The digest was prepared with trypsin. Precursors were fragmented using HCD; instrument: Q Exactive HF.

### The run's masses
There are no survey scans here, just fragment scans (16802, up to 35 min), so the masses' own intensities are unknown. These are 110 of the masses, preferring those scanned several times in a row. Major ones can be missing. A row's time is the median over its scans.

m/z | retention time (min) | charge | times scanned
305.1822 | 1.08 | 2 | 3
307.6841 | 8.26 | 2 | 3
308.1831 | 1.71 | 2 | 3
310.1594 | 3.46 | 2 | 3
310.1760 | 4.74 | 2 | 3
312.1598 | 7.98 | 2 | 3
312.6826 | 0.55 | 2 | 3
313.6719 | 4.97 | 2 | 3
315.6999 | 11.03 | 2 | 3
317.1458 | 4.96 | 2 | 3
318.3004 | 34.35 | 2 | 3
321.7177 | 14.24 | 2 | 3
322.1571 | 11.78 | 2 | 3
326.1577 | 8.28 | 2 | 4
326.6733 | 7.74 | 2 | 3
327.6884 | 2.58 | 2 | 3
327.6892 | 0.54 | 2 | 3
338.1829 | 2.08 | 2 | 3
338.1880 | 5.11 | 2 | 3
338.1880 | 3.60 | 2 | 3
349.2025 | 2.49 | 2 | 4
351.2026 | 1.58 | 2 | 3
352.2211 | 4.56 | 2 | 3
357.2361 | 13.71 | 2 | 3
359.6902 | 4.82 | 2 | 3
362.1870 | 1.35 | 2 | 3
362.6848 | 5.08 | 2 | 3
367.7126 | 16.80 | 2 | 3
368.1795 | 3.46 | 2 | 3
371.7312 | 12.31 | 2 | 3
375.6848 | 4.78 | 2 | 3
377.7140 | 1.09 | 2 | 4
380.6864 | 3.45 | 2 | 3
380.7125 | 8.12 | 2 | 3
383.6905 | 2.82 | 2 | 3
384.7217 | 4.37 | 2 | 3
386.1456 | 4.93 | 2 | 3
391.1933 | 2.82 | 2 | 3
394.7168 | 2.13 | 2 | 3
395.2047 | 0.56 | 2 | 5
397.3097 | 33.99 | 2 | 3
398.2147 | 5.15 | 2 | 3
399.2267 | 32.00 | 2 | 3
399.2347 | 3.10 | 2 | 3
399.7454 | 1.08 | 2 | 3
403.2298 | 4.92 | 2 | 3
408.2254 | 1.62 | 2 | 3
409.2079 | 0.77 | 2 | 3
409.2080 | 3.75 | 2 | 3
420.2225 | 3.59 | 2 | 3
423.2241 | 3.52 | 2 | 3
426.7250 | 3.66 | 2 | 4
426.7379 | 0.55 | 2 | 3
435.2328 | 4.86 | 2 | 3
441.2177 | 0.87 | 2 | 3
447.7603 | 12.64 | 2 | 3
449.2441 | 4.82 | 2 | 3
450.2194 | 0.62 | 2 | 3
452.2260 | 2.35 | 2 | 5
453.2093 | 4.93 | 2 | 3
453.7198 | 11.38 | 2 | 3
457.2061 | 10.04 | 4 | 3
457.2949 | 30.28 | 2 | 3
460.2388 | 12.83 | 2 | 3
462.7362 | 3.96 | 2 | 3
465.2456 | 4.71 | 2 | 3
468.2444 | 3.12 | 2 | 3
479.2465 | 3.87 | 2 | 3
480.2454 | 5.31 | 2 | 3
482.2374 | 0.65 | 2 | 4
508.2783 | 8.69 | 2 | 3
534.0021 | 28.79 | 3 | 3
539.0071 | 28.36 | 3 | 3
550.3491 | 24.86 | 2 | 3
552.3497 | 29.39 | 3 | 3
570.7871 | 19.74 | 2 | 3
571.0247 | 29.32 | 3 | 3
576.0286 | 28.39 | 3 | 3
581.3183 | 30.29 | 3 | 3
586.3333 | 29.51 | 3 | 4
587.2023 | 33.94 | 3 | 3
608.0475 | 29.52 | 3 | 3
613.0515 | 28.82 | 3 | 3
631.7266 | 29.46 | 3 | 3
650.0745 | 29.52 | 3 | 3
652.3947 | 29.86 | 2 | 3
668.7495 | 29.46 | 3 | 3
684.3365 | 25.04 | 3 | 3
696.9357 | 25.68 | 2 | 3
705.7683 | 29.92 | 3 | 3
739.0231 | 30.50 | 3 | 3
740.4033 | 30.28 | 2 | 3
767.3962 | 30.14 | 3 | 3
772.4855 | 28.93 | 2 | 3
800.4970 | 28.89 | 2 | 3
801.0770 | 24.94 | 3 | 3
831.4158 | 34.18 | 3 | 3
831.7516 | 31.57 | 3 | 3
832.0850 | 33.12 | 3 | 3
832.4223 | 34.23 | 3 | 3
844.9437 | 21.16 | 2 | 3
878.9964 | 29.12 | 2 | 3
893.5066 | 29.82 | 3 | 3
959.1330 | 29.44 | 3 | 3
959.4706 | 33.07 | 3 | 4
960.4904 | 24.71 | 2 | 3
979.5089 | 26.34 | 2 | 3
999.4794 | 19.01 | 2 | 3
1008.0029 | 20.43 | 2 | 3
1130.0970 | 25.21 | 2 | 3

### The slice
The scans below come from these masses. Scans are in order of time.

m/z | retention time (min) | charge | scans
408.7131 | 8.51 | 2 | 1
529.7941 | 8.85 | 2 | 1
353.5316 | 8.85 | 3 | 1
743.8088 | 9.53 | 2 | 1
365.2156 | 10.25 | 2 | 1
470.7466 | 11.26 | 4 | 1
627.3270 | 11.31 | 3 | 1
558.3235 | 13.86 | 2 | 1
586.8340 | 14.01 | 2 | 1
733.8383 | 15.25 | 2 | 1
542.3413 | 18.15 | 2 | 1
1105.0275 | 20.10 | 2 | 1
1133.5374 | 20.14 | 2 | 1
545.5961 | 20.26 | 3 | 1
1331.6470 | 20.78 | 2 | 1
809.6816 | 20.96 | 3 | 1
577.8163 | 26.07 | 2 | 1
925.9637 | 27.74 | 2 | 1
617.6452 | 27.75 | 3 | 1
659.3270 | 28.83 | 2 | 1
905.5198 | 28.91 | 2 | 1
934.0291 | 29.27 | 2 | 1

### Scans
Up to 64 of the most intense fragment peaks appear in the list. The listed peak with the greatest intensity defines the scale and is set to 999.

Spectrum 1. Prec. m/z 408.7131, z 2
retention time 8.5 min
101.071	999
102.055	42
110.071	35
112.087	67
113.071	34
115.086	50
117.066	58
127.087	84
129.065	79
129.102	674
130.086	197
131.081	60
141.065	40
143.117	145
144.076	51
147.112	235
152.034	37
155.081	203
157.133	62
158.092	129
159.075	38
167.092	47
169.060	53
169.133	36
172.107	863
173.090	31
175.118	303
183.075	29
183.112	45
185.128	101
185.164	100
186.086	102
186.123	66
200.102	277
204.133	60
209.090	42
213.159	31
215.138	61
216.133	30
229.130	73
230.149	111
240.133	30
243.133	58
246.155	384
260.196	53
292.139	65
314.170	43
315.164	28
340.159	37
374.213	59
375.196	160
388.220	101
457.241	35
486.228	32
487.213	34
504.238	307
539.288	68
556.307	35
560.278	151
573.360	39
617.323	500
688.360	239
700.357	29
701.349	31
Identified fragments: {"175.118": "y1 +R", "246.155": "y2 +A", "375.196": "y3 +E", "504.238": "y4 +E", "617.323": "y5 +I", "688.360": "y6 +A", "129.065": "b1 +(cam)-A", "200.102": "b2 +A", "158.092": "y1-NH3", "229.130": "y2-NH3", "486.228": "y4-H2O", "487.213": "y4-NH3", "101.071": "a1", "172.107": "a2", "157.133": "internal AI-CO", "185.128": "internal AI", "215.138": "internal IE-CO", "243.133": "internal IE", "314.170": "internal AIE", "102.055": "immonium E", "112.087": "immonium R-NH3"}
Leading candidate: (cam)-AAIEEAR
Estimated probability: 90%
Alternative assignments: none in contention

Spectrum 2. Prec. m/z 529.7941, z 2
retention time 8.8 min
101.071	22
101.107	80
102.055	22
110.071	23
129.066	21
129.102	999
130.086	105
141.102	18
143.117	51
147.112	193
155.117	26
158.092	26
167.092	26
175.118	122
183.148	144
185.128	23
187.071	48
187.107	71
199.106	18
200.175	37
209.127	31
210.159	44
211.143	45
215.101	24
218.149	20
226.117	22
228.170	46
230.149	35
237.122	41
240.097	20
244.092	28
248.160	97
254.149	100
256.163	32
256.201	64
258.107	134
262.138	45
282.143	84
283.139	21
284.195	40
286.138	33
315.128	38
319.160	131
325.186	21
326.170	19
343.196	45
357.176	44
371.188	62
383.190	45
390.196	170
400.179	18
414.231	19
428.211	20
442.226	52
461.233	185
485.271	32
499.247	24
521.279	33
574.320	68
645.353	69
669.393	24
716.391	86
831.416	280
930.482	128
Identified fragments: {"147.112": "y1 +K", "262.138": "y2 +D", "319.160": "y3 +G", "390.196": "y4 +A", "461.233": "y5 +A", "574.320": "y6 +I", "645.353": "y7 +A", "716.391": "y8 +A", "831.416": "y9 +D", "930.482": "y10 +V", "228.170": "b2 +KV", "343.196": "b3 +D", "414.231": "b4 +A", "485.271": "b5 +A", "669.393": "b7 +IA", "129.102": "y1-H2O", "130.086": "y1-NH3", "210.159": "b2-H2O", "211.143": "b2-NH3", "325.186": "b3-H2O", "326.170": "b3-NH3", "101.107": "a1", "200.175": "a2", "521.279": "precursor-NH3(2+)", "101.071": "internal AG-CO", "129.066": "internal AG", "185.128": "internal AI", "187.071": "internal DA", "187.107": "internal VD-CO", "215.101": "internal VD", "244.092": "internal AGD", "256.163": "internal AAI", "258.107": "internal DAA", "286.138": "internal VDA", "315.128": "internal AAGD", "357.176": "internal VDAA", "371.188": "internal DAAI"}
Leading candidate: KVDAAIAAGDK
Estimated probability: 99%
Alternative assignments: none in contention

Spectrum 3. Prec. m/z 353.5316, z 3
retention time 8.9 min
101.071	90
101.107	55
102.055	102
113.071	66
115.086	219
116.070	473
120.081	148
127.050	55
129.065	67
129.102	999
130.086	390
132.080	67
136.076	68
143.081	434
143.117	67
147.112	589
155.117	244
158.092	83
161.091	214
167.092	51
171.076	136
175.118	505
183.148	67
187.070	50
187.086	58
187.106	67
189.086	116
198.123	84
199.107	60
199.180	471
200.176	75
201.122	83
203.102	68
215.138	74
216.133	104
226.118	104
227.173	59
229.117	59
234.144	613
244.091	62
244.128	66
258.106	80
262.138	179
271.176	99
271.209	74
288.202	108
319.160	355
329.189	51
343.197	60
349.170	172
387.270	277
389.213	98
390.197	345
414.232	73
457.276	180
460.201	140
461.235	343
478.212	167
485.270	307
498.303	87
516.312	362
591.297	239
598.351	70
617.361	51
The same neutral mass as scan 2, at another charge and at about the same time. Recurring here: that scan's b3, b4, b5, y1, y2, y3, y4 and y5.
Identified fragments: {"147.112": "y1 +K", "262.138": "y2 +D", "319.160": "y3 +G", "390.197": "y4 +A", "461.235": "y5 +A", "343.197": "b3 +KVD", "414.232": "b4 +A", "485.270": "b5 +A", "598.351": "b6 +I", "129.102": "y1-H2O", "130.086": "y1-NH3", "244.128": "y2-H2O", "187.086": "y4-NH3(2+)", "199.107": "b4-NH3(2+)", "101.107": "a1", "200.176": "a2", "457.276": "a5", "244.091": "internal AGD", "258.106": "internal DAA"}
Leading candidate: KVDAAIAAGDK
Estimated probability: 99%
Alternative assignments: none in contention

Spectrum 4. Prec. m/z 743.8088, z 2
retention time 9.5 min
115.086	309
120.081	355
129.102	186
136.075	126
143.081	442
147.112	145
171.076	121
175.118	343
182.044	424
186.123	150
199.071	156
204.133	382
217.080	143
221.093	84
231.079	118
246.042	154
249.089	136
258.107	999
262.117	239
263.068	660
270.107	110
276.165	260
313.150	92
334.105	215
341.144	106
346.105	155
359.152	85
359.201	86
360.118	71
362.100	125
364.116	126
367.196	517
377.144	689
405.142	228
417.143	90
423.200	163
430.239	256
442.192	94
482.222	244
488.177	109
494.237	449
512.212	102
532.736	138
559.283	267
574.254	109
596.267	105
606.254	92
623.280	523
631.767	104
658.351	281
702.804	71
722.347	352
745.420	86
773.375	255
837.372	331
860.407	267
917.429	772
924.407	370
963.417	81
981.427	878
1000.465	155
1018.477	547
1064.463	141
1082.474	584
Identified fragments: {"175.118": "y1 +R", "276.165": "y2 +T", "423.200": "y3 +M(ox)", "494.237": "y4 +A", "623.280": "y5 +E", "722.347": "y6 +V", "837.372": "y7 +D", "924.407": "y8 +S", "981.427": "y9 +G", "1082.474": "y10 +T", "143.081": "b2 +AA", "258.107": "b3 +D", "405.142": "b4 +M(ox)", "359.201": "y3-CH4SO", "430.239": "y4-CH4SO", "559.283": "y5-CH4SO", "606.254": "y5-NH3", "658.351": "y6-CH4SO", "773.375": "y7-CH4SO", "860.407": "y8-CH4SO", "917.429": "y9-CH4SO", "963.417": "y9-H2O", "1018.477": "y10-CH4SO", "1064.463": "y10-H2O", "532.736": "y10-H2O(2+)", "341.144": "b4-CH4SO", "442.192": "b5-CH4SO", "488.177": "b5-H2O", "115.086": "a2", "377.144": "a4", "221.093": "internal M(ox)T-CO", "231.079": "internal M(ox)T-H2O", "249.089": "internal M(ox)T", "263.068": "internal DM(ox)", "334.105": "internal ADM(ox)", "346.105": "internal DM(ox)T-H2O", "359.152": "internal GSDV", "364.116": "internal DM(ox)T"}
Leading candidate: AADM(ox)TGSDVEAM(ox)TR
Estimated probability: 99%
Alternative assignments: none in contention

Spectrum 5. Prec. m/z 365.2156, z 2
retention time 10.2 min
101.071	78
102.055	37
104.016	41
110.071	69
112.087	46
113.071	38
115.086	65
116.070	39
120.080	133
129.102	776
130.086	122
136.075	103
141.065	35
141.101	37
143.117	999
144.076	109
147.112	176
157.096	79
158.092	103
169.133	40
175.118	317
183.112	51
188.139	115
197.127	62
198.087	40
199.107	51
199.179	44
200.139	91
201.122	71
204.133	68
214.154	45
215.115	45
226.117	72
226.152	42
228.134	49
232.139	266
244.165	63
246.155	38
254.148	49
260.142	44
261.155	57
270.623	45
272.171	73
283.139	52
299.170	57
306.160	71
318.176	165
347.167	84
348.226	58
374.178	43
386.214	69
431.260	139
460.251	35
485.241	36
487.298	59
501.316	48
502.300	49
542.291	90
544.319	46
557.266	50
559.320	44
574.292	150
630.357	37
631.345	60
Identified fragments: {"147.112": "y1 +K", "204.133": "y2 +G", "318.176": "y3 +N", "431.260": "y4 +I", "502.300": "y5 +A", "157.096": "b1 +(cam)-V", "228.134": "b2 +A", "299.170": "b3 +A", "130.086": "y1-NH3", "129.102": "a1", "200.139": "a2"}
Leading candidate: (cam)-VAAINGK
Estimated probability: 30%
Alternative assignments: (cam)-VAALNGK 30%; VQAGLNK 10%; anything else 30%

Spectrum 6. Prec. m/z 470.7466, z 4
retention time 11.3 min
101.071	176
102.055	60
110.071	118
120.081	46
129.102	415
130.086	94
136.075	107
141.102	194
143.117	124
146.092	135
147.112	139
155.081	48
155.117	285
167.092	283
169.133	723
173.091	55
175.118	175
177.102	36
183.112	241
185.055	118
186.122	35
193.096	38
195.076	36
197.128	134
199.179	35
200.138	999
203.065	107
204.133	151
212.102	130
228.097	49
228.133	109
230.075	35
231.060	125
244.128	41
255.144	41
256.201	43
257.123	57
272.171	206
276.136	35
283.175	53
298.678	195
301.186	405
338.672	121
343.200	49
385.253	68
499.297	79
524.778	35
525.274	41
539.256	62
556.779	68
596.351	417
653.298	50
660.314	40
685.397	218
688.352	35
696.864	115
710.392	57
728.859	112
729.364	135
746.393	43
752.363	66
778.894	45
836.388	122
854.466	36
Identified fragments: {"147.112": "y1 +K", "204.133": "y2 +G", "301.186": "y3 +P", "556.779": "y9(2+)", "728.859": "y13(2+)", "228.133": "b2 +NI", "129.102": "y1-H2O", "130.086": "y1-NH3", "186.122": "y2-H2O", "283.175": "y3-H2O", "854.466": "y8-CH4SO", "524.778": "y9-CH4SO(2+)", "696.864": "y13-CH4SO(2+)", "200.138": "a2", "244.128": "internal VGS", "102.055": "immonium E", "110.071": "immonium H", "729.364": "y13(2+) isotope"}
Leading candidate: NIPVGSTVH(cam)NVEM(ox)KPGK
Estimated probability: 30%
Alternative assignments: anything else 70%

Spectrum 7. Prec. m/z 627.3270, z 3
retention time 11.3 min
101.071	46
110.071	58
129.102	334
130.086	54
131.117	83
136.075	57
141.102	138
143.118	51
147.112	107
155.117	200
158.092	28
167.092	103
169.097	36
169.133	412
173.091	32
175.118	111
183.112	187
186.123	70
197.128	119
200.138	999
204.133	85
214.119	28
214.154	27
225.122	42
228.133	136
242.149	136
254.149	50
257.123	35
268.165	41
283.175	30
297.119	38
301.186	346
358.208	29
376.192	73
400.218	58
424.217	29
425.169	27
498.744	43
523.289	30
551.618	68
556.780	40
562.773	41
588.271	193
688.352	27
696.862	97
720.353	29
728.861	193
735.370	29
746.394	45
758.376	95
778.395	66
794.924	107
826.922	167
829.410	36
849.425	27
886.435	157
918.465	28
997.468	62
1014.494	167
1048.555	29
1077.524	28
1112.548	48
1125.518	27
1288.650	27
Identified fragments: {"147.112": "y1 +K", "204.133": "y2 +G", "301.186": "y3 +P", "918.465": "y8", "1112.548": "y9 +H(cam)", "556.780": "y9(2+)", "728.861": "y13(2+)", "778.395": "y14(2+) +V", "826.922": "y15(2+) +P", "551.618": "y15(3+)", "228.133": "b2 +NI", "129.102": "y1-H2O", "130.086": "y1-NH3", "186.123": "y2-H2O", "283.175": "y3-H2O", "1048.555": "y9-CH4SO", "696.862": "y13-CH4SO(2+)", "720.353": "y13-NH3(2+)", "746.394": "y14-CH4SO(2+)", "794.924": "y15-CH4SO(2+)", "200.138": "a2", "254.149": "internal PVG", "110.071": "immonium H"}
Leading candidate: NIPVGSTVH(cam)NVEM(ox)KPGK
Estimated probability: 90%
Alternative assignments: none in contention

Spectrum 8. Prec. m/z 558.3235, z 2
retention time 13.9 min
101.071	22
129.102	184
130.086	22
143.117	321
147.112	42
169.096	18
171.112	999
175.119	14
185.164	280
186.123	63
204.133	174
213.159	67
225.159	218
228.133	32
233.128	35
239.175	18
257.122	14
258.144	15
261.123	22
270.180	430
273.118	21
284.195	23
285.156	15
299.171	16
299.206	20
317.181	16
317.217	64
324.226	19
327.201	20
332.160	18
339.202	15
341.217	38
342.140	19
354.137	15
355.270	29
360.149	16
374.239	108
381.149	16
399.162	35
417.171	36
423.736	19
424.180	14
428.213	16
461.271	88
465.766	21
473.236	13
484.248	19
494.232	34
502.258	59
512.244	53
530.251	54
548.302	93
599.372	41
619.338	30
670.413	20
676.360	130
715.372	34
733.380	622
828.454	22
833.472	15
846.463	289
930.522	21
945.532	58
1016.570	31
Identified fragments: {"147.112": "y1 +K", "204.133": "y2 +G", "317.217": "y3 +I", "374.239": "y4 +G", "461.271": "y5 +S", "548.302": "y6 +S", "619.338": "y7 +A", "676.360": "y8 +G", "733.380": "y9 +G", "846.463": "y10 +I", "423.736": "y10(2+)", "945.532": "y11 +V", "1016.570": "y12 +A", "171.112": "b2 +VA", "270.180": "b3 +V", "129.102": "y1-H2O", "130.086": "y1-NH3", "186.123": "y2-H2O", "299.206": "y3-H2O", "715.372": "y9-H2O", "828.454": "y10-H2O", "143.117": "a2", "185.164": "internal VI-CO", "213.159": "internal VI", "228.133": "internal IGG", "258.144": "internal SGI", "273.118": "internal GGAS", "284.195": "internal AVI", "299.171": "internal IGGA", "327.201": "internal VIGG", "341.217": "internal AVIG"}
Leading candidate: VAVIGGASSGIGK
Estimated probability: 99%
Alternative assignments: none in contention

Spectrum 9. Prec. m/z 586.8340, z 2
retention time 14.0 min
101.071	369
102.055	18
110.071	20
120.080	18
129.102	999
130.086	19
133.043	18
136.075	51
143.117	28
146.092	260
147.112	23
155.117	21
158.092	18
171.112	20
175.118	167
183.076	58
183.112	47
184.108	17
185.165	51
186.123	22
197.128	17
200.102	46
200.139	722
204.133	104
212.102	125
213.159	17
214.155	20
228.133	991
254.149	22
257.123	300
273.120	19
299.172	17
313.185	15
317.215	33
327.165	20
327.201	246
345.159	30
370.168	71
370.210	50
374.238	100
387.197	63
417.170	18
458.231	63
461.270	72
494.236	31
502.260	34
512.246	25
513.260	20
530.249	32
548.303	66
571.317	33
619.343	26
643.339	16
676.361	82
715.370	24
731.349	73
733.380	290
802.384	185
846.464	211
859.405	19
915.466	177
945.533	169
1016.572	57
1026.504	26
Against scan 8, the neutral mass is about 57.02 Da heavier. Recurring here: that scan's y5, y6, y7, y8, y9, y10, y11 and y12. Shifted by that mass: that scan's b2 to 228.133, b3 to 327.201.
Identified fragments: {"147.112": "y1 +K", "204.133": "y2 +G", "317.215": "y3 +I", "374.238": "y4 +G", "461.270": "y5 +S", "548.303": "y6 +S", "619.343": "y7 +A", "676.361": "y8 +G", "733.380": "y9 +G", "846.464": "y10 +I", "945.533": "y11 +V", "1016.572": "y12 +A", "228.133": "b2 +(cam)-VA", "327.201": "b3 +V", "130.086": "y1-NH3", "186.123": "y2-H2O", "715.370": "y9-H2O", "129.102": "a1", "200.139": "a2", "143.117": "internal AV-CO", "171.112": "internal AV", "185.165": "internal VI-CO", "213.159": "internal VI", "273.120": "internal GGAS", "299.172": "internal IGGA"}
Leading candidate: (cam)-VAVIGGASSGIGK
Estimated probability: 85%
Alternative assignments: anything else 15%

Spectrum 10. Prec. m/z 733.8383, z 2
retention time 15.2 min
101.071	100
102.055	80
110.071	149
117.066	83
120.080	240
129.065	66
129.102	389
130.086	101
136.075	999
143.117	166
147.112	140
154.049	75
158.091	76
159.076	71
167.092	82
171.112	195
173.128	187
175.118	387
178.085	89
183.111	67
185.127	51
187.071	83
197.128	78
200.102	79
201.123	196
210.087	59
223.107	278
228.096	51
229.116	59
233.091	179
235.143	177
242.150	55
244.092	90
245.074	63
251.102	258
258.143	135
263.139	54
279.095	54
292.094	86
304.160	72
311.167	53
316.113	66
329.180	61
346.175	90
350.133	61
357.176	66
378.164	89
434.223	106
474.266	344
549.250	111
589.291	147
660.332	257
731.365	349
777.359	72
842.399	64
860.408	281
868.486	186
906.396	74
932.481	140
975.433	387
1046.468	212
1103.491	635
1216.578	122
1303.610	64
Identified fragments: {"175.118": "y1 +R", "304.160": "y2 +E", "474.266": "y4 +AV", "589.291": "y5 +D", "660.332": "y6 +A", "731.365": "y7 +A", "860.408": "y8 +E", "975.433": "y9 +D", "1046.468": "y10 +A", "1103.491": "y11 +G", "1216.578": "y12 +L", "1303.610": "y13 +S", "251.102": "b2 +YS", "158.091": "y1-NH3", "842.399": "y8-H2O", "233.091": "b2-H2O", "346.175": "b3-H2O", "223.107": "a2", "101.071": "internal GA-CO", "129.065": "internal GA", "143.117": "internal LG-CO", "159.076": "internal AD-CO", "171.112": "internal LG", "173.128": "internal SL-CO", "183.111": "internal SL-H2O", "187.071": "internal AD", "201.123": "internal SL", "229.116": "internal VE", "242.150": "internal LGA", "244.092": "internal GAD", "245.074": "internal DE", "258.143": "internal SLG", "316.113": "internal ADE", "329.180": "internal SLGA", "357.176": "internal LGAD", "102.055": "immonium E", "136.075": "immonium Y"}
Leading candidate: YSLGADEAADAVER
Estimated probability: 99%
Alternative assignments: none in contention

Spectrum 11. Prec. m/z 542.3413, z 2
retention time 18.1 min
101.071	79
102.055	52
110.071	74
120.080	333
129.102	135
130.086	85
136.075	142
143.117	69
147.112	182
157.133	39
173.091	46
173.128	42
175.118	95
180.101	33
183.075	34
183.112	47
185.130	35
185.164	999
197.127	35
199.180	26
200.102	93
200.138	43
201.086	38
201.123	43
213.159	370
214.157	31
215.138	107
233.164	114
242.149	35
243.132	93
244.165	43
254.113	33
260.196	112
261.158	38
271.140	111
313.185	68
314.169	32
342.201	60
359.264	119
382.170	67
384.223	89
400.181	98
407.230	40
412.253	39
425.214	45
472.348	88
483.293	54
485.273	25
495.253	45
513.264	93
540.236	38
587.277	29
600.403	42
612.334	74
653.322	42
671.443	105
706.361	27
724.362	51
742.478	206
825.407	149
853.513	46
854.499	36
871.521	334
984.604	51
Identified fragments: {"147.112": "y1 +K", "260.196": "y2 +L", "359.264": "y3 +V", "472.348": "y4 +I", "600.403": "y5 +Q", "671.443": "y6 +A", "742.478": "y7 +A", "871.521": "y8 +E", "984.604": "y9 +L", "213.159": "b2 +VL", "342.201": "b3 +E", "612.334": "b6 +AAQ", "129.102": "y1-H2O", "130.086": "y1-NH3", "853.513": "y8-H2O", "854.499": "y8-NH3", "185.164": "a2", "173.091": "internal EA-CO", "183.075": "internal EA-H2O", "200.102": "internal AQ", "201.086": "internal EA", "215.138": "internal LE-CO", "242.149": "internal QI", "243.132": "internal LE", "271.140": "internal AAQ", "313.185": "internal AQI", "314.169": "internal LEA", "384.223": "internal AAQI", "400.181": "internal EAAQ", "412.253": "internal AQIV", "101.071": "immonium Q", "102.055": "immonium E"}
Leading candidate: VLEAAQIVLK
Estimated probability: 99%
Alternative assignments: none in contention
Likely interfering peptide: LFTALDSYR (2+), giving y1 175.118, b2 261.158, y3 425.214, y4 540.236, y5 653.322, y6 724.362, y7 825.407

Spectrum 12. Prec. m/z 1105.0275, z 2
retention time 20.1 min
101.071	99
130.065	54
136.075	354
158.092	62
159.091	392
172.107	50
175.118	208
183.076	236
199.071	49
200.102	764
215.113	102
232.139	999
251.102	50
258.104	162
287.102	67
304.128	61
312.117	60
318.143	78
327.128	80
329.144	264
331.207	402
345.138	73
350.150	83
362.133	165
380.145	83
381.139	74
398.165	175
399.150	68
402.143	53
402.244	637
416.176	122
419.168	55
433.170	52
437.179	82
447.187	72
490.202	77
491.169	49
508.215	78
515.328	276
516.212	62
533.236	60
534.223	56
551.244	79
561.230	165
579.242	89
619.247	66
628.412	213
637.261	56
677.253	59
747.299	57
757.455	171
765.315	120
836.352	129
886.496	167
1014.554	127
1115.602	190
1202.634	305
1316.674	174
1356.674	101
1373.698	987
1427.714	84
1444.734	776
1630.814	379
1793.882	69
Identified fragments: {"175.118": "y1 +R", "232.139": "y2 +G", "331.207": "y3 +V", "402.244": "y4 +A", "515.328": "y5 +L", "628.412": "y6 +L", "757.455": "y7 +E", "886.496": "y8 +E", "1014.554": "y9 +Q", "1115.602": "y10 +T", "1202.634": "y11 +S", "1316.674": "y12 +N", "1373.698": "y13 +G", "1444.734": "y14 +A", "1630.814": "y15 +W", "1793.882": "y16 +Y", "200.102": "b2 +AQ", "329.144": "b3 +E", "416.176": "b4 +S", "579.242": "b5 +Y", "765.315": "b6 +W", "836.352": "b7 +A", "158.092": "y1-NH3", "215.113": "y2-NH3", "1356.674": "y13-NH3", "1427.714": "y14-NH3", "183.076": "b2-NH3", "312.117": "b3-NH3", "398.165": "b4-H2O", "399.150": "b4-NH3", "561.230": "b5-H2O", "172.107": "a2", "551.244": "a5", "251.102": "internal SY", "327.128": "internal QES-H2O", "345.138": "internal QES", "350.150": "internal YW", "362.133": "internal ESY-H2O", "380.145": "internal ESY", "419.168": "internal SYW-H2O", "437.179": "internal SYW", "508.215": "internal SYWA", "101.071": "immonium Q", "136.075": "immonium Y", "159.091": "immonium W"}
Leading candidate: AQESYWAGNSTQEELLAVGR
Estimated probability: 99%
Alternative assignments: none in contention

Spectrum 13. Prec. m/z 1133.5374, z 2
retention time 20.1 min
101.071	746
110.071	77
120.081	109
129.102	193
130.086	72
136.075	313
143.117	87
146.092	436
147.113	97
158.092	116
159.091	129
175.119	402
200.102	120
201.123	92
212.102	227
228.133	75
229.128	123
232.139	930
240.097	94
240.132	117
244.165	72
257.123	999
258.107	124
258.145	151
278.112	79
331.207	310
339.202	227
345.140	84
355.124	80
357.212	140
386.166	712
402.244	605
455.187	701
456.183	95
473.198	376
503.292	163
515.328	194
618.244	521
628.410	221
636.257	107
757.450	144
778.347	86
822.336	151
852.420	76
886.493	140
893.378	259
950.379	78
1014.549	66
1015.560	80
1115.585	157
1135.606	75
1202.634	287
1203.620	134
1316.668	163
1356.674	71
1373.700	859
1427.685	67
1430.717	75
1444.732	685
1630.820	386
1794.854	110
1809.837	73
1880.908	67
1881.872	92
Relative to scan 12, this peptide measures about 57.02 Da heavier. The peaks in common include that scan's y8, y9, y10, y11, y12, y13, y14 and y15. Moved by the same mass: scan 12's b2 to 257.123, b3 to 386.166, b4 to 473.198, b5 to 636.257, b6 to 822.336.
Identified fragments: {"175.119": "y1 +R", "232.139": "y2 +G", "331.207": "y3 +V", "402.244": "y4 +A", "515.328": "y5 +L", "628.410": "y6 +L", "757.450": "y7 +E", "886.493": "y8 +E", "1014.549": "y9 +Q", "1115.585": "y10 +T", "1202.634": "y11 +S", "1316.668": "y12 +N", "1373.700": "y13 +G", "1444.732": "y14 +A", "1630.820": "y15 +W", "1880.908": "y17 +SY", "257.123": "b2 +(cam)-AQ", "386.166": "b3 +E", "473.198": "b4 +S", "636.257": "b5 +Y", "822.336": "b6 +W", "893.378": "b7 +A", "158.092": "y1-NH3", "1356.674": "y13-NH3", "240.097": "b2-NH3", "455.187": "b4-H2O", "618.244": "b5-H2O", "101.071": "a1", "229.128": "a2", "228.133": "internal AVG", "258.107": "internal QE", "345.140": "internal QES", "136.075": "immonium Y", "159.091": "immonium W", "1015.560": "y9 isotope"}
Leading candidate: (cam)-AQESYWAGNSTQEELLAVGR
Estimated probability: 75%
Alternative assignments: anything else 25%

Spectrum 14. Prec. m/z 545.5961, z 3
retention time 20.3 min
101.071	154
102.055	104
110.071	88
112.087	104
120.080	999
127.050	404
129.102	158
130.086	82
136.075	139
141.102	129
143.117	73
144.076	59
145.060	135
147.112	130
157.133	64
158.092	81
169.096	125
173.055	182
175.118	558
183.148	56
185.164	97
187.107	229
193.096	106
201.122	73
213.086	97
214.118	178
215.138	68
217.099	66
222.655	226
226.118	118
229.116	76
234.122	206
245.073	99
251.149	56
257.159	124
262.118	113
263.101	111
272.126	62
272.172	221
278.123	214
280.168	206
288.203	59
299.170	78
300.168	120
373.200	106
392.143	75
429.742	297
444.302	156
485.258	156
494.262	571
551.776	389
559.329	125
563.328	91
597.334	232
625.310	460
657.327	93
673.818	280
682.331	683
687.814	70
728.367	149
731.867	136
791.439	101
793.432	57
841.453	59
Identified fragments: {"175.118": "y1 +R", "444.302": "y3 +LR", "222.655": "y3(2+)", "559.329": "y4 +D", "280.168": "y4(2+)", "373.200": "y6(2+) +AD", "429.742": "y7(2+) +L", "494.262": "y8(2+) +E", "551.776": "y9(2+) +D", "625.310": "y10(2+) +F", "682.331": "y11(2+) +N", "731.867": "y12(2+) +V", "173.055": "b2 +GD", "272.126": "b3 +V", "158.092": "y1-NH3", "657.327": "y5-NH3", "728.367": "y6-NH3", "841.453": "y7-NH3", "485.258": "y8-H2O(2+)", "673.818": "y11-NH3(2+)", "145.060": "a2", "201.122": "internal DL-CO", "214.118": "internal VN", "229.116": "internal DL", "234.122": "internal NF-CO", "262.118": "internal NF", "263.101": "internal FD", "392.143": "internal FDE", "102.055": "immonium E", "112.087": "immonium R-NH3", "120.080": "immonium F"}
Leading candidate: GDVNFDELADDLRR
Estimated probability: 99%
Alternative assignments: none in contention

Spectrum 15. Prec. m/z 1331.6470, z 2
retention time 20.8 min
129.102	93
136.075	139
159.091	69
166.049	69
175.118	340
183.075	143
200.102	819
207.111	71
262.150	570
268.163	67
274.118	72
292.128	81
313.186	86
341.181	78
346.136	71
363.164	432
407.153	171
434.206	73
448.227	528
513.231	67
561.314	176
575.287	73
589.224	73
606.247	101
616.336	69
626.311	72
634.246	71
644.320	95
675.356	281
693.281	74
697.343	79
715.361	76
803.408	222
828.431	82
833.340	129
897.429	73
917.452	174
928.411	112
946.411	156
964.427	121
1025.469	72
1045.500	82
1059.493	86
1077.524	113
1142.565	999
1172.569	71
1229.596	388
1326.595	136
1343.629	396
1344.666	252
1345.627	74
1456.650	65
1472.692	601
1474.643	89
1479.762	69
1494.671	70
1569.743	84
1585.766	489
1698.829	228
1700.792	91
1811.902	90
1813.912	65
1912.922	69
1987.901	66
Identified fragments: {"175.118": "y1 +R", "262.150": "y2 +S", "448.227": "y3 +W", "561.314": "y4 +L", "675.356": "y5 +N", "803.408": "y6 +Q", "917.452": "y7 +N", "1045.500": "y8 +Q", "1142.565": "y9 +P", "1229.596": "y10 +S", "1343.629": "y11 +N", "1472.692": "y12 +E", "1585.766": "y13 +L", "1698.829": "y14 +L", "1811.902": "y15 +L", "200.102": "b2 +AQ", "363.164": "b3 +Y", "434.206": "b4 +A", "606.247": "b6 +GD", "693.281": "b7 +S", "964.427": "b10 +GTL", "1077.524": "b11 +L", "1987.901": "b19", "1326.595": "y11-NH3", "183.075": "b2-NH3", "346.136": "b3-NH3", "589.224": "b6-NH3", "833.340": "b9-H2O", "946.411": "b10-H2O", "1059.493": "b11-H2O", "1172.569": "b12-H2O", "274.118": "internal WS", "292.128": "internal QY", "407.153": "internal YAGD", "136.075": "immonium Y", "159.091": "immonium W"}
Leading candidate: AQYAGDSGTLLLENSPQNQNLWSR
Estimated probability: 99%
Alternative assignments: none in contention

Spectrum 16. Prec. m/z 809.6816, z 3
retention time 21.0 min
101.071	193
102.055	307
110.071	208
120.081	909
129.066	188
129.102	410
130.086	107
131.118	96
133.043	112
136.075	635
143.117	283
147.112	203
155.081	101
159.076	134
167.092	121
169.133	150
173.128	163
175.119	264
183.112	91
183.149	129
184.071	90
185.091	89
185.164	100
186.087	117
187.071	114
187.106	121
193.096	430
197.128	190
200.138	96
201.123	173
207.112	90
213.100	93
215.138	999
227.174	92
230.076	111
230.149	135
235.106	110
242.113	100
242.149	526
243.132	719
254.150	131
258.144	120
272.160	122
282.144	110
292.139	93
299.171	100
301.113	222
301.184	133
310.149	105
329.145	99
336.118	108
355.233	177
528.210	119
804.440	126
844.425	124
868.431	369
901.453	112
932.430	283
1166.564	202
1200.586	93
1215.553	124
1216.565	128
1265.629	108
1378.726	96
Identified fragments: {"147.112": "y1 +K", "528.210": "y4 +SM(ox)M(ox)", "932.430": "y8", "243.132": "b2 +LE", "129.102": "y1-H2O", "130.086": "y1-NH3", "230.149": "y2-CH4SO", "868.431": "y8-CH4SO", "215.138": "a2", "186.087": "internal AGG", "230.076": "internal GGD", "292.139": "internal PGH", "301.113": "internal AGGD", "336.118": "internal GDY", "102.055": "immonium E", "110.071": "immonium H", "120.081": "immonium F", "133.043": "immonium C(cam)", "136.075": "immonium Y"}
Leading candidate: LEAGGDYSFFC(cam)TFPGHISM(ox)M(ox)K
Estimated probability: 60%
Alternative assignments: anything else 40%

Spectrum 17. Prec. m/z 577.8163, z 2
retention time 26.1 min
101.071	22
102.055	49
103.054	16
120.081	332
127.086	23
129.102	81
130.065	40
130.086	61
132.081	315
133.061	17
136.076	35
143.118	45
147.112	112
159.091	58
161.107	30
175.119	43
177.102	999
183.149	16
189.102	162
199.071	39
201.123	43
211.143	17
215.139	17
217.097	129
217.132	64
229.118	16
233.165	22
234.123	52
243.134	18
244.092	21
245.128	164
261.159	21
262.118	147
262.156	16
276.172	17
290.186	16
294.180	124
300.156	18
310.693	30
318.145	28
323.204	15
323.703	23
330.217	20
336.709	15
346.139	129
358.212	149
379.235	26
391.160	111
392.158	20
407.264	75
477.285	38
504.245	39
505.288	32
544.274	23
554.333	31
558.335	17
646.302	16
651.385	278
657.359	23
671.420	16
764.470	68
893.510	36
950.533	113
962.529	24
Identified fragments: {"147.112": "y1 +K", "294.180": "y2 +F", "407.264": "y3 +L", "554.333": "y4 +F", "651.385": "y5 +P", "764.470": "y6 +L", "893.510": "y7 +E", "950.533": "y8 +G", "262.118": "b2 +(cam)-FG", "391.160": "b3 +E", "504.245": "b4 +L", "129.102": "y1-H2O", "130.086": "y1-NH3", "276.172": "y2-H2O", "177.102": "a1", "234.123": "a2", "183.149": "internal LP-CO", "211.143": "internal LP", "215.139": "internal EL-CO", "217.132": "internal PF-CO", "233.165": "internal FL-CO", "243.134": "internal EL", "245.128": "internal PF", "261.159": "internal FL", "300.156": "internal GEL", "358.212": "internal LPF", "102.055": "immonium E", "120.081": "immonium F"}
Leading candidate: (cam)-FGELPFLFK
Estimated probability: 85%
Alternative assignments: anything else 15%

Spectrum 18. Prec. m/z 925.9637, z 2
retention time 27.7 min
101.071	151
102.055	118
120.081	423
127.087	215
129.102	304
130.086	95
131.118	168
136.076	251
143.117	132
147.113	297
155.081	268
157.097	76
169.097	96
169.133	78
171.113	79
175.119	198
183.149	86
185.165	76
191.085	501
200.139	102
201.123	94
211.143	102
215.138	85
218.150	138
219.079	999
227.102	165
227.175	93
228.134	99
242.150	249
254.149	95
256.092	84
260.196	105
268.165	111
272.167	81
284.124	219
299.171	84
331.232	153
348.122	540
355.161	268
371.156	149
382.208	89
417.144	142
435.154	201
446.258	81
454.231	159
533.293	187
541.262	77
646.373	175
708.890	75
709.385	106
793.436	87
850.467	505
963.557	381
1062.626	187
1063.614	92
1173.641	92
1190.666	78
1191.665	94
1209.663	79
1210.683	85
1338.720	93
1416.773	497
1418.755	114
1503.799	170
Identified fragments: {"147.113": "y1 +K", "218.150": "y2 +A", "331.232": "y3 +L", "446.258": "y4 +D", "533.293": "y5 +S", "646.373": "y6 +L", "793.436": "y7 +F", "850.467": "y8 +G", "963.557": "y9 +I", "1062.626": "y10 +V", "1190.666": "y11 +Q", "1416.773": "y13 +PE", "708.890": "y13(2+)", "1503.799": "y14 +S", "219.079": "b2 +M(ox)A", "348.122": "b3 +E", "435.154": "b4 +S", "129.102": "y1-H2O", "130.086": "y1-NH3", "200.139": "y2-H2O", "201.123": "y2-NH3", "1173.641": "y11-NH3", "155.081": "b2-CH4SO", "284.124": "b3-CH4SO", "371.156": "b4-CH4SO", "417.144": "b4-H2O", "191.085": "a2", "143.117": "internal IG-CO", "171.113": "internal IG", "227.102": "internal PE", "228.134": "internal QV", "355.161": "internal PEQ", "454.231": "internal PEQV", "101.071": "immonium Q", "102.055": "immonium E", "120.081": "immonium F", "709.385": "y13(2+) isotope", "1191.665": "y11 isotope"}
Leading candidate: M(ox)AESPEQVIGFLSDLAK
Estimated probability: 99%
Alternative assignments: none in contention

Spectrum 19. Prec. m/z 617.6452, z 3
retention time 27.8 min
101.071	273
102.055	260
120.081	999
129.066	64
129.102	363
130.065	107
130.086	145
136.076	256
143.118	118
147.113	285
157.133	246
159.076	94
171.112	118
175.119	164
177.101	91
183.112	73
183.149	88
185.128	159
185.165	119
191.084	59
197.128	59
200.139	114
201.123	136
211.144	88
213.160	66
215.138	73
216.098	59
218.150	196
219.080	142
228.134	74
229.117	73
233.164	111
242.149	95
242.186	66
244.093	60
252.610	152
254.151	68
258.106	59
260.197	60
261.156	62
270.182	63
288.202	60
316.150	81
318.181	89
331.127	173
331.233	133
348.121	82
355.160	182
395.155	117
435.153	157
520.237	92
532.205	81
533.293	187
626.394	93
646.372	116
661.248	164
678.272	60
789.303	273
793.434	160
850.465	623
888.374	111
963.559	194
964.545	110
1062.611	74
Same neutral mass as scan 18, at another charge and at about the same time. The peaks in common include that scan's y2, y3, y5, y6, y7, y8, y9 and y10.
Identified fragments: {"147.113": "y1 +K", "218.150": "y2 +A", "331.233": "y3 +L", "533.293": "y5 +SD", "646.372": "y6 +L", "793.434": "y7 +F", "850.465": "y8 +G", "963.559": "y9 +I", "1062.611": "y10 +V", "219.080": "b2 +M(ox)A", "348.121": "b3 +E", "435.153": "b4 +S", "532.205": "b5 +P", "661.248": "b6 +E", "789.303": "b7 +Q", "888.374": "b8 +V", "129.102": "y1-H2O", "130.086": "y1-NH3", "200.139": "y2-H2O", "201.123": "y2-NH3", "191.084": "a2", "143.118": "internal IG-CO", "157.133": "internal LA-CO", "171.112": "internal IG", "185.128": "internal LA", "185.165": "internal VI-CO", "213.160": "internal VI", "228.134": "internal QV", "229.117": "internal DL", "258.106": "internal EQ", "270.182": "internal VIG", "316.150": "internal LSD", "318.181": "internal IGF", "355.160": "internal PEQ", "101.071": "immonium Q", "102.055": "immonium E", "120.081": "immonium F"}
Leading candidate: M(ox)AESPEQVIGFLSDLAK
Estimated probability: 99%
Alternative assignments: none in contention

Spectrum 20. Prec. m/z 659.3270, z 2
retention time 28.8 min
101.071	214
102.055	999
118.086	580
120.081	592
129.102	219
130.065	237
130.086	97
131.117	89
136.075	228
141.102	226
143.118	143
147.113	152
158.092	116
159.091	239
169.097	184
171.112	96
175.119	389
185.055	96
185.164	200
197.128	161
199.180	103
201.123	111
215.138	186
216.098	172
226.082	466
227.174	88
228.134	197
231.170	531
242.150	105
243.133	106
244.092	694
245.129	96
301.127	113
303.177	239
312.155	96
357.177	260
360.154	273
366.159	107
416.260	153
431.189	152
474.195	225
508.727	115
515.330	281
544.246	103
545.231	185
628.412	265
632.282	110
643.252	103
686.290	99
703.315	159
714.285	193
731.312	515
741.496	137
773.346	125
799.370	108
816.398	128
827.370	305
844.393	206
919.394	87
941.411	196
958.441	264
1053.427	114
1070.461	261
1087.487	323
Identified fragments: {"118.086": "y1 +V", "231.170": "y2 +L", "169.097": "b2 +AP", "431.189": "b4 +FD", "545.231": "b5 +N", "731.312": "b6 +W", "844.393": "b7 +L", "958.441": "b8 +N", "1087.487": "b9 +E", "714.285": "b6-NH3", "827.370": "b7-NH3", "941.411": "b8-NH3", "1070.461": "b9-NH3", "141.102": "a2", "703.315": "a6", "816.398": "a7", "357.177": "internal LNE", "360.154": "internal PFD", "474.195": "internal PFDN", "102.055": "immonium E", "120.081": "immonium F", "159.091": "immonium W"}
Leading candidate: APFDNWLNELV
Estimated probability: 99%
Alternative assignments: none in contention

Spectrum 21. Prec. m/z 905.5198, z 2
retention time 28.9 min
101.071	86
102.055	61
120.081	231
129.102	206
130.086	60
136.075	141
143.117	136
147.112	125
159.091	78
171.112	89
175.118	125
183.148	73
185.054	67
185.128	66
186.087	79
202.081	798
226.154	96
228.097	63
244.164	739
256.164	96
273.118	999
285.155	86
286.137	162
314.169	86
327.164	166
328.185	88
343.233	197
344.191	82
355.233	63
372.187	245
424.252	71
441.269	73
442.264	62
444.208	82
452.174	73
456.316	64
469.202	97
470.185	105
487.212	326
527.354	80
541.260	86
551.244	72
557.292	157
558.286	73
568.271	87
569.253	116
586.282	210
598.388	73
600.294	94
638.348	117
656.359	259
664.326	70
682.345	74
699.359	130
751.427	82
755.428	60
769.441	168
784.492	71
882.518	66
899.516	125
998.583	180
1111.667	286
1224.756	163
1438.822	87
Identified fragments: {"147.112": "y1 +K", "244.164": "y2 +P", "343.233": "y3 +V", "456.316": "y4 +L", "527.354": "y5 +A", "598.388": "y6 +A", "784.492": "y8 +SV", "899.516": "y9 +D", "998.583": "y10 +V", "1111.667": "y11 +I", "1224.756": "y12 +I", "202.081": "b2 +SN", "273.118": "b3 +A", "372.187": "b4 +V", "487.212": "b5 +D", "586.282": "b6 +V", "699.359": "b7 +I", "129.102": "y1-H2O", "130.086": "y1-NH3", "226.154": "y2-H2O", "185.054": "b2-NH3", "469.202": "b5-H2O", "470.185": "b5-NH3", "568.271": "b6-H2O", "569.253": "b6-NH3", "344.191": "a4", "558.286": "a6", "143.117": "internal AV-CO", "171.112": "internal AV", "185.128": "internal AL", "186.087": "internal NA", "256.164": "internal AAL", "285.155": "internal NAV", "286.137": "internal AVD", "314.169": "internal VDV", "328.185": "internal DVI", "355.233": "internal VAAL", "441.269": "internal DVII"}
Leading candidate: SNAVDVIIVDSVAALVPK
Estimated probability: 99%
Alternative assignments: none in contention

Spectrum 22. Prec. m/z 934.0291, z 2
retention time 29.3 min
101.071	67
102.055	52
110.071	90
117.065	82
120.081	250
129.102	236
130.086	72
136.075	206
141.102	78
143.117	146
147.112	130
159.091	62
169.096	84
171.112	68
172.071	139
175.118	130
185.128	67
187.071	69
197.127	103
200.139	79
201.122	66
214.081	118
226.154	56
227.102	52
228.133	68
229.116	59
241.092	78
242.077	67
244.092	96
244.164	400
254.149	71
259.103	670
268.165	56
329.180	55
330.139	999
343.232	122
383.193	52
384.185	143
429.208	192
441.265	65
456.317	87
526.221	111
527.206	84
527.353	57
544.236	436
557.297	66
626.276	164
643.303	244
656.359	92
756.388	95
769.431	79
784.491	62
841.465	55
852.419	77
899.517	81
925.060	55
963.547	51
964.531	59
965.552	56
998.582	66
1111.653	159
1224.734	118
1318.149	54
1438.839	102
Compared with scan 21, the neutral mass is about 57.02 Da heavier. Recurring here: scan 21's y1, y2, y3, y4, y5, y8, y9 and y10. Moved by the same mass: scan 21's b2 to 259.103, b3 to 330.139, b4 to 429.208, b5 to 544.236, b6 to 643.303.
Identified fragments: {"147.112": "y1 +K", "244.164": "y2 +P", "343.232": "y3 +V", "456.317": "y4 +L", "527.353": "y5 +A", "784.491": "y8 +SVA", "899.517": "y9 +D", "998.582": "y10 +V", "1438.839": "y14", "259.103": "b2 +(cam)-SN", "330.139": "b3 +A", "429.208": "b4 +V", "544.236": "b5 +D", "643.303": "b6 +V", "756.388": "b7 +I", "129.102": "y1-H2O", "130.086": "y1-NH3", "226.154": "y2-H2O", "241.092": "b2-H2O", "242.077": "b2-NH3", "526.221": "b5-H2O", "527.206": "b5-NH3", "626.276": "b6-NH3", "117.065": "a1", "143.117": "internal AV-CO", "171.112": "internal AV", "185.128": "internal AL", "197.127": "internal VP", "329.180": "internal SVAA"}
Leading candidate: (cam)-SNAVDVIIVDSVAALVPK
Estimated probability: 70%
Alternative assignments: anything else 30%

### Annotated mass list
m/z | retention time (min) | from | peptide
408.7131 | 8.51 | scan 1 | (cam)-AAIEEAR
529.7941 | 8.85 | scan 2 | KVDAAIAAGDK
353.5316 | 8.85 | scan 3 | KVDAAIAAGDK
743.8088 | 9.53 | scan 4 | AADM(ox)TGSDVEAM(ox)TR
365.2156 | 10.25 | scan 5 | (cam)-VAAINGK (only a guess)
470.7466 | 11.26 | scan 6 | NIPVGSTVH(cam)NVEM(ox)KPGK (only a guess)
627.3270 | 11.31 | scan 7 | NIPVGSTVH(cam)NVEM(ox)KPGK
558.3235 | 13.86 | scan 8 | VAVIGGASSGIGK
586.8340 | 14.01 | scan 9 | (cam)-VAVIGGASSGIGK
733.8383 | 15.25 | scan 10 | YSLGADEAADAVER
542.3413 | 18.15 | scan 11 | VLEAAQIVLK
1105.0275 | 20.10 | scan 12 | AQESYWAGNSTQEELLAVGR
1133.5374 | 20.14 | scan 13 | (cam)-AQESYWAGNSTQEELLAVGR (uncertain)
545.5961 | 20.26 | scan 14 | GDVNFDELADDLRR
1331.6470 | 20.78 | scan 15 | AQYAGDSGTLLLENSPQNQNLWSR
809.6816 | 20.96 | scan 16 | LEAGGDYSFFC(cam)TFPGHISM(ox)M(ox)K (uncertain)
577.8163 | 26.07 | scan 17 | (cam)-FGELPFLFK
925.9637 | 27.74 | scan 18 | M(ox)AESPEQVIGFLSDLAK
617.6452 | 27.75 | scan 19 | M(ox)AESPEQVIGFLSDLAK
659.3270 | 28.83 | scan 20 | APFDNWLNELV
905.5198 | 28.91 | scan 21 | SNAVDVIIVDSVAALVPK
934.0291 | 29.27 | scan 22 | (cam)-SNAVDVIIVDSVAALVPK (uncertain)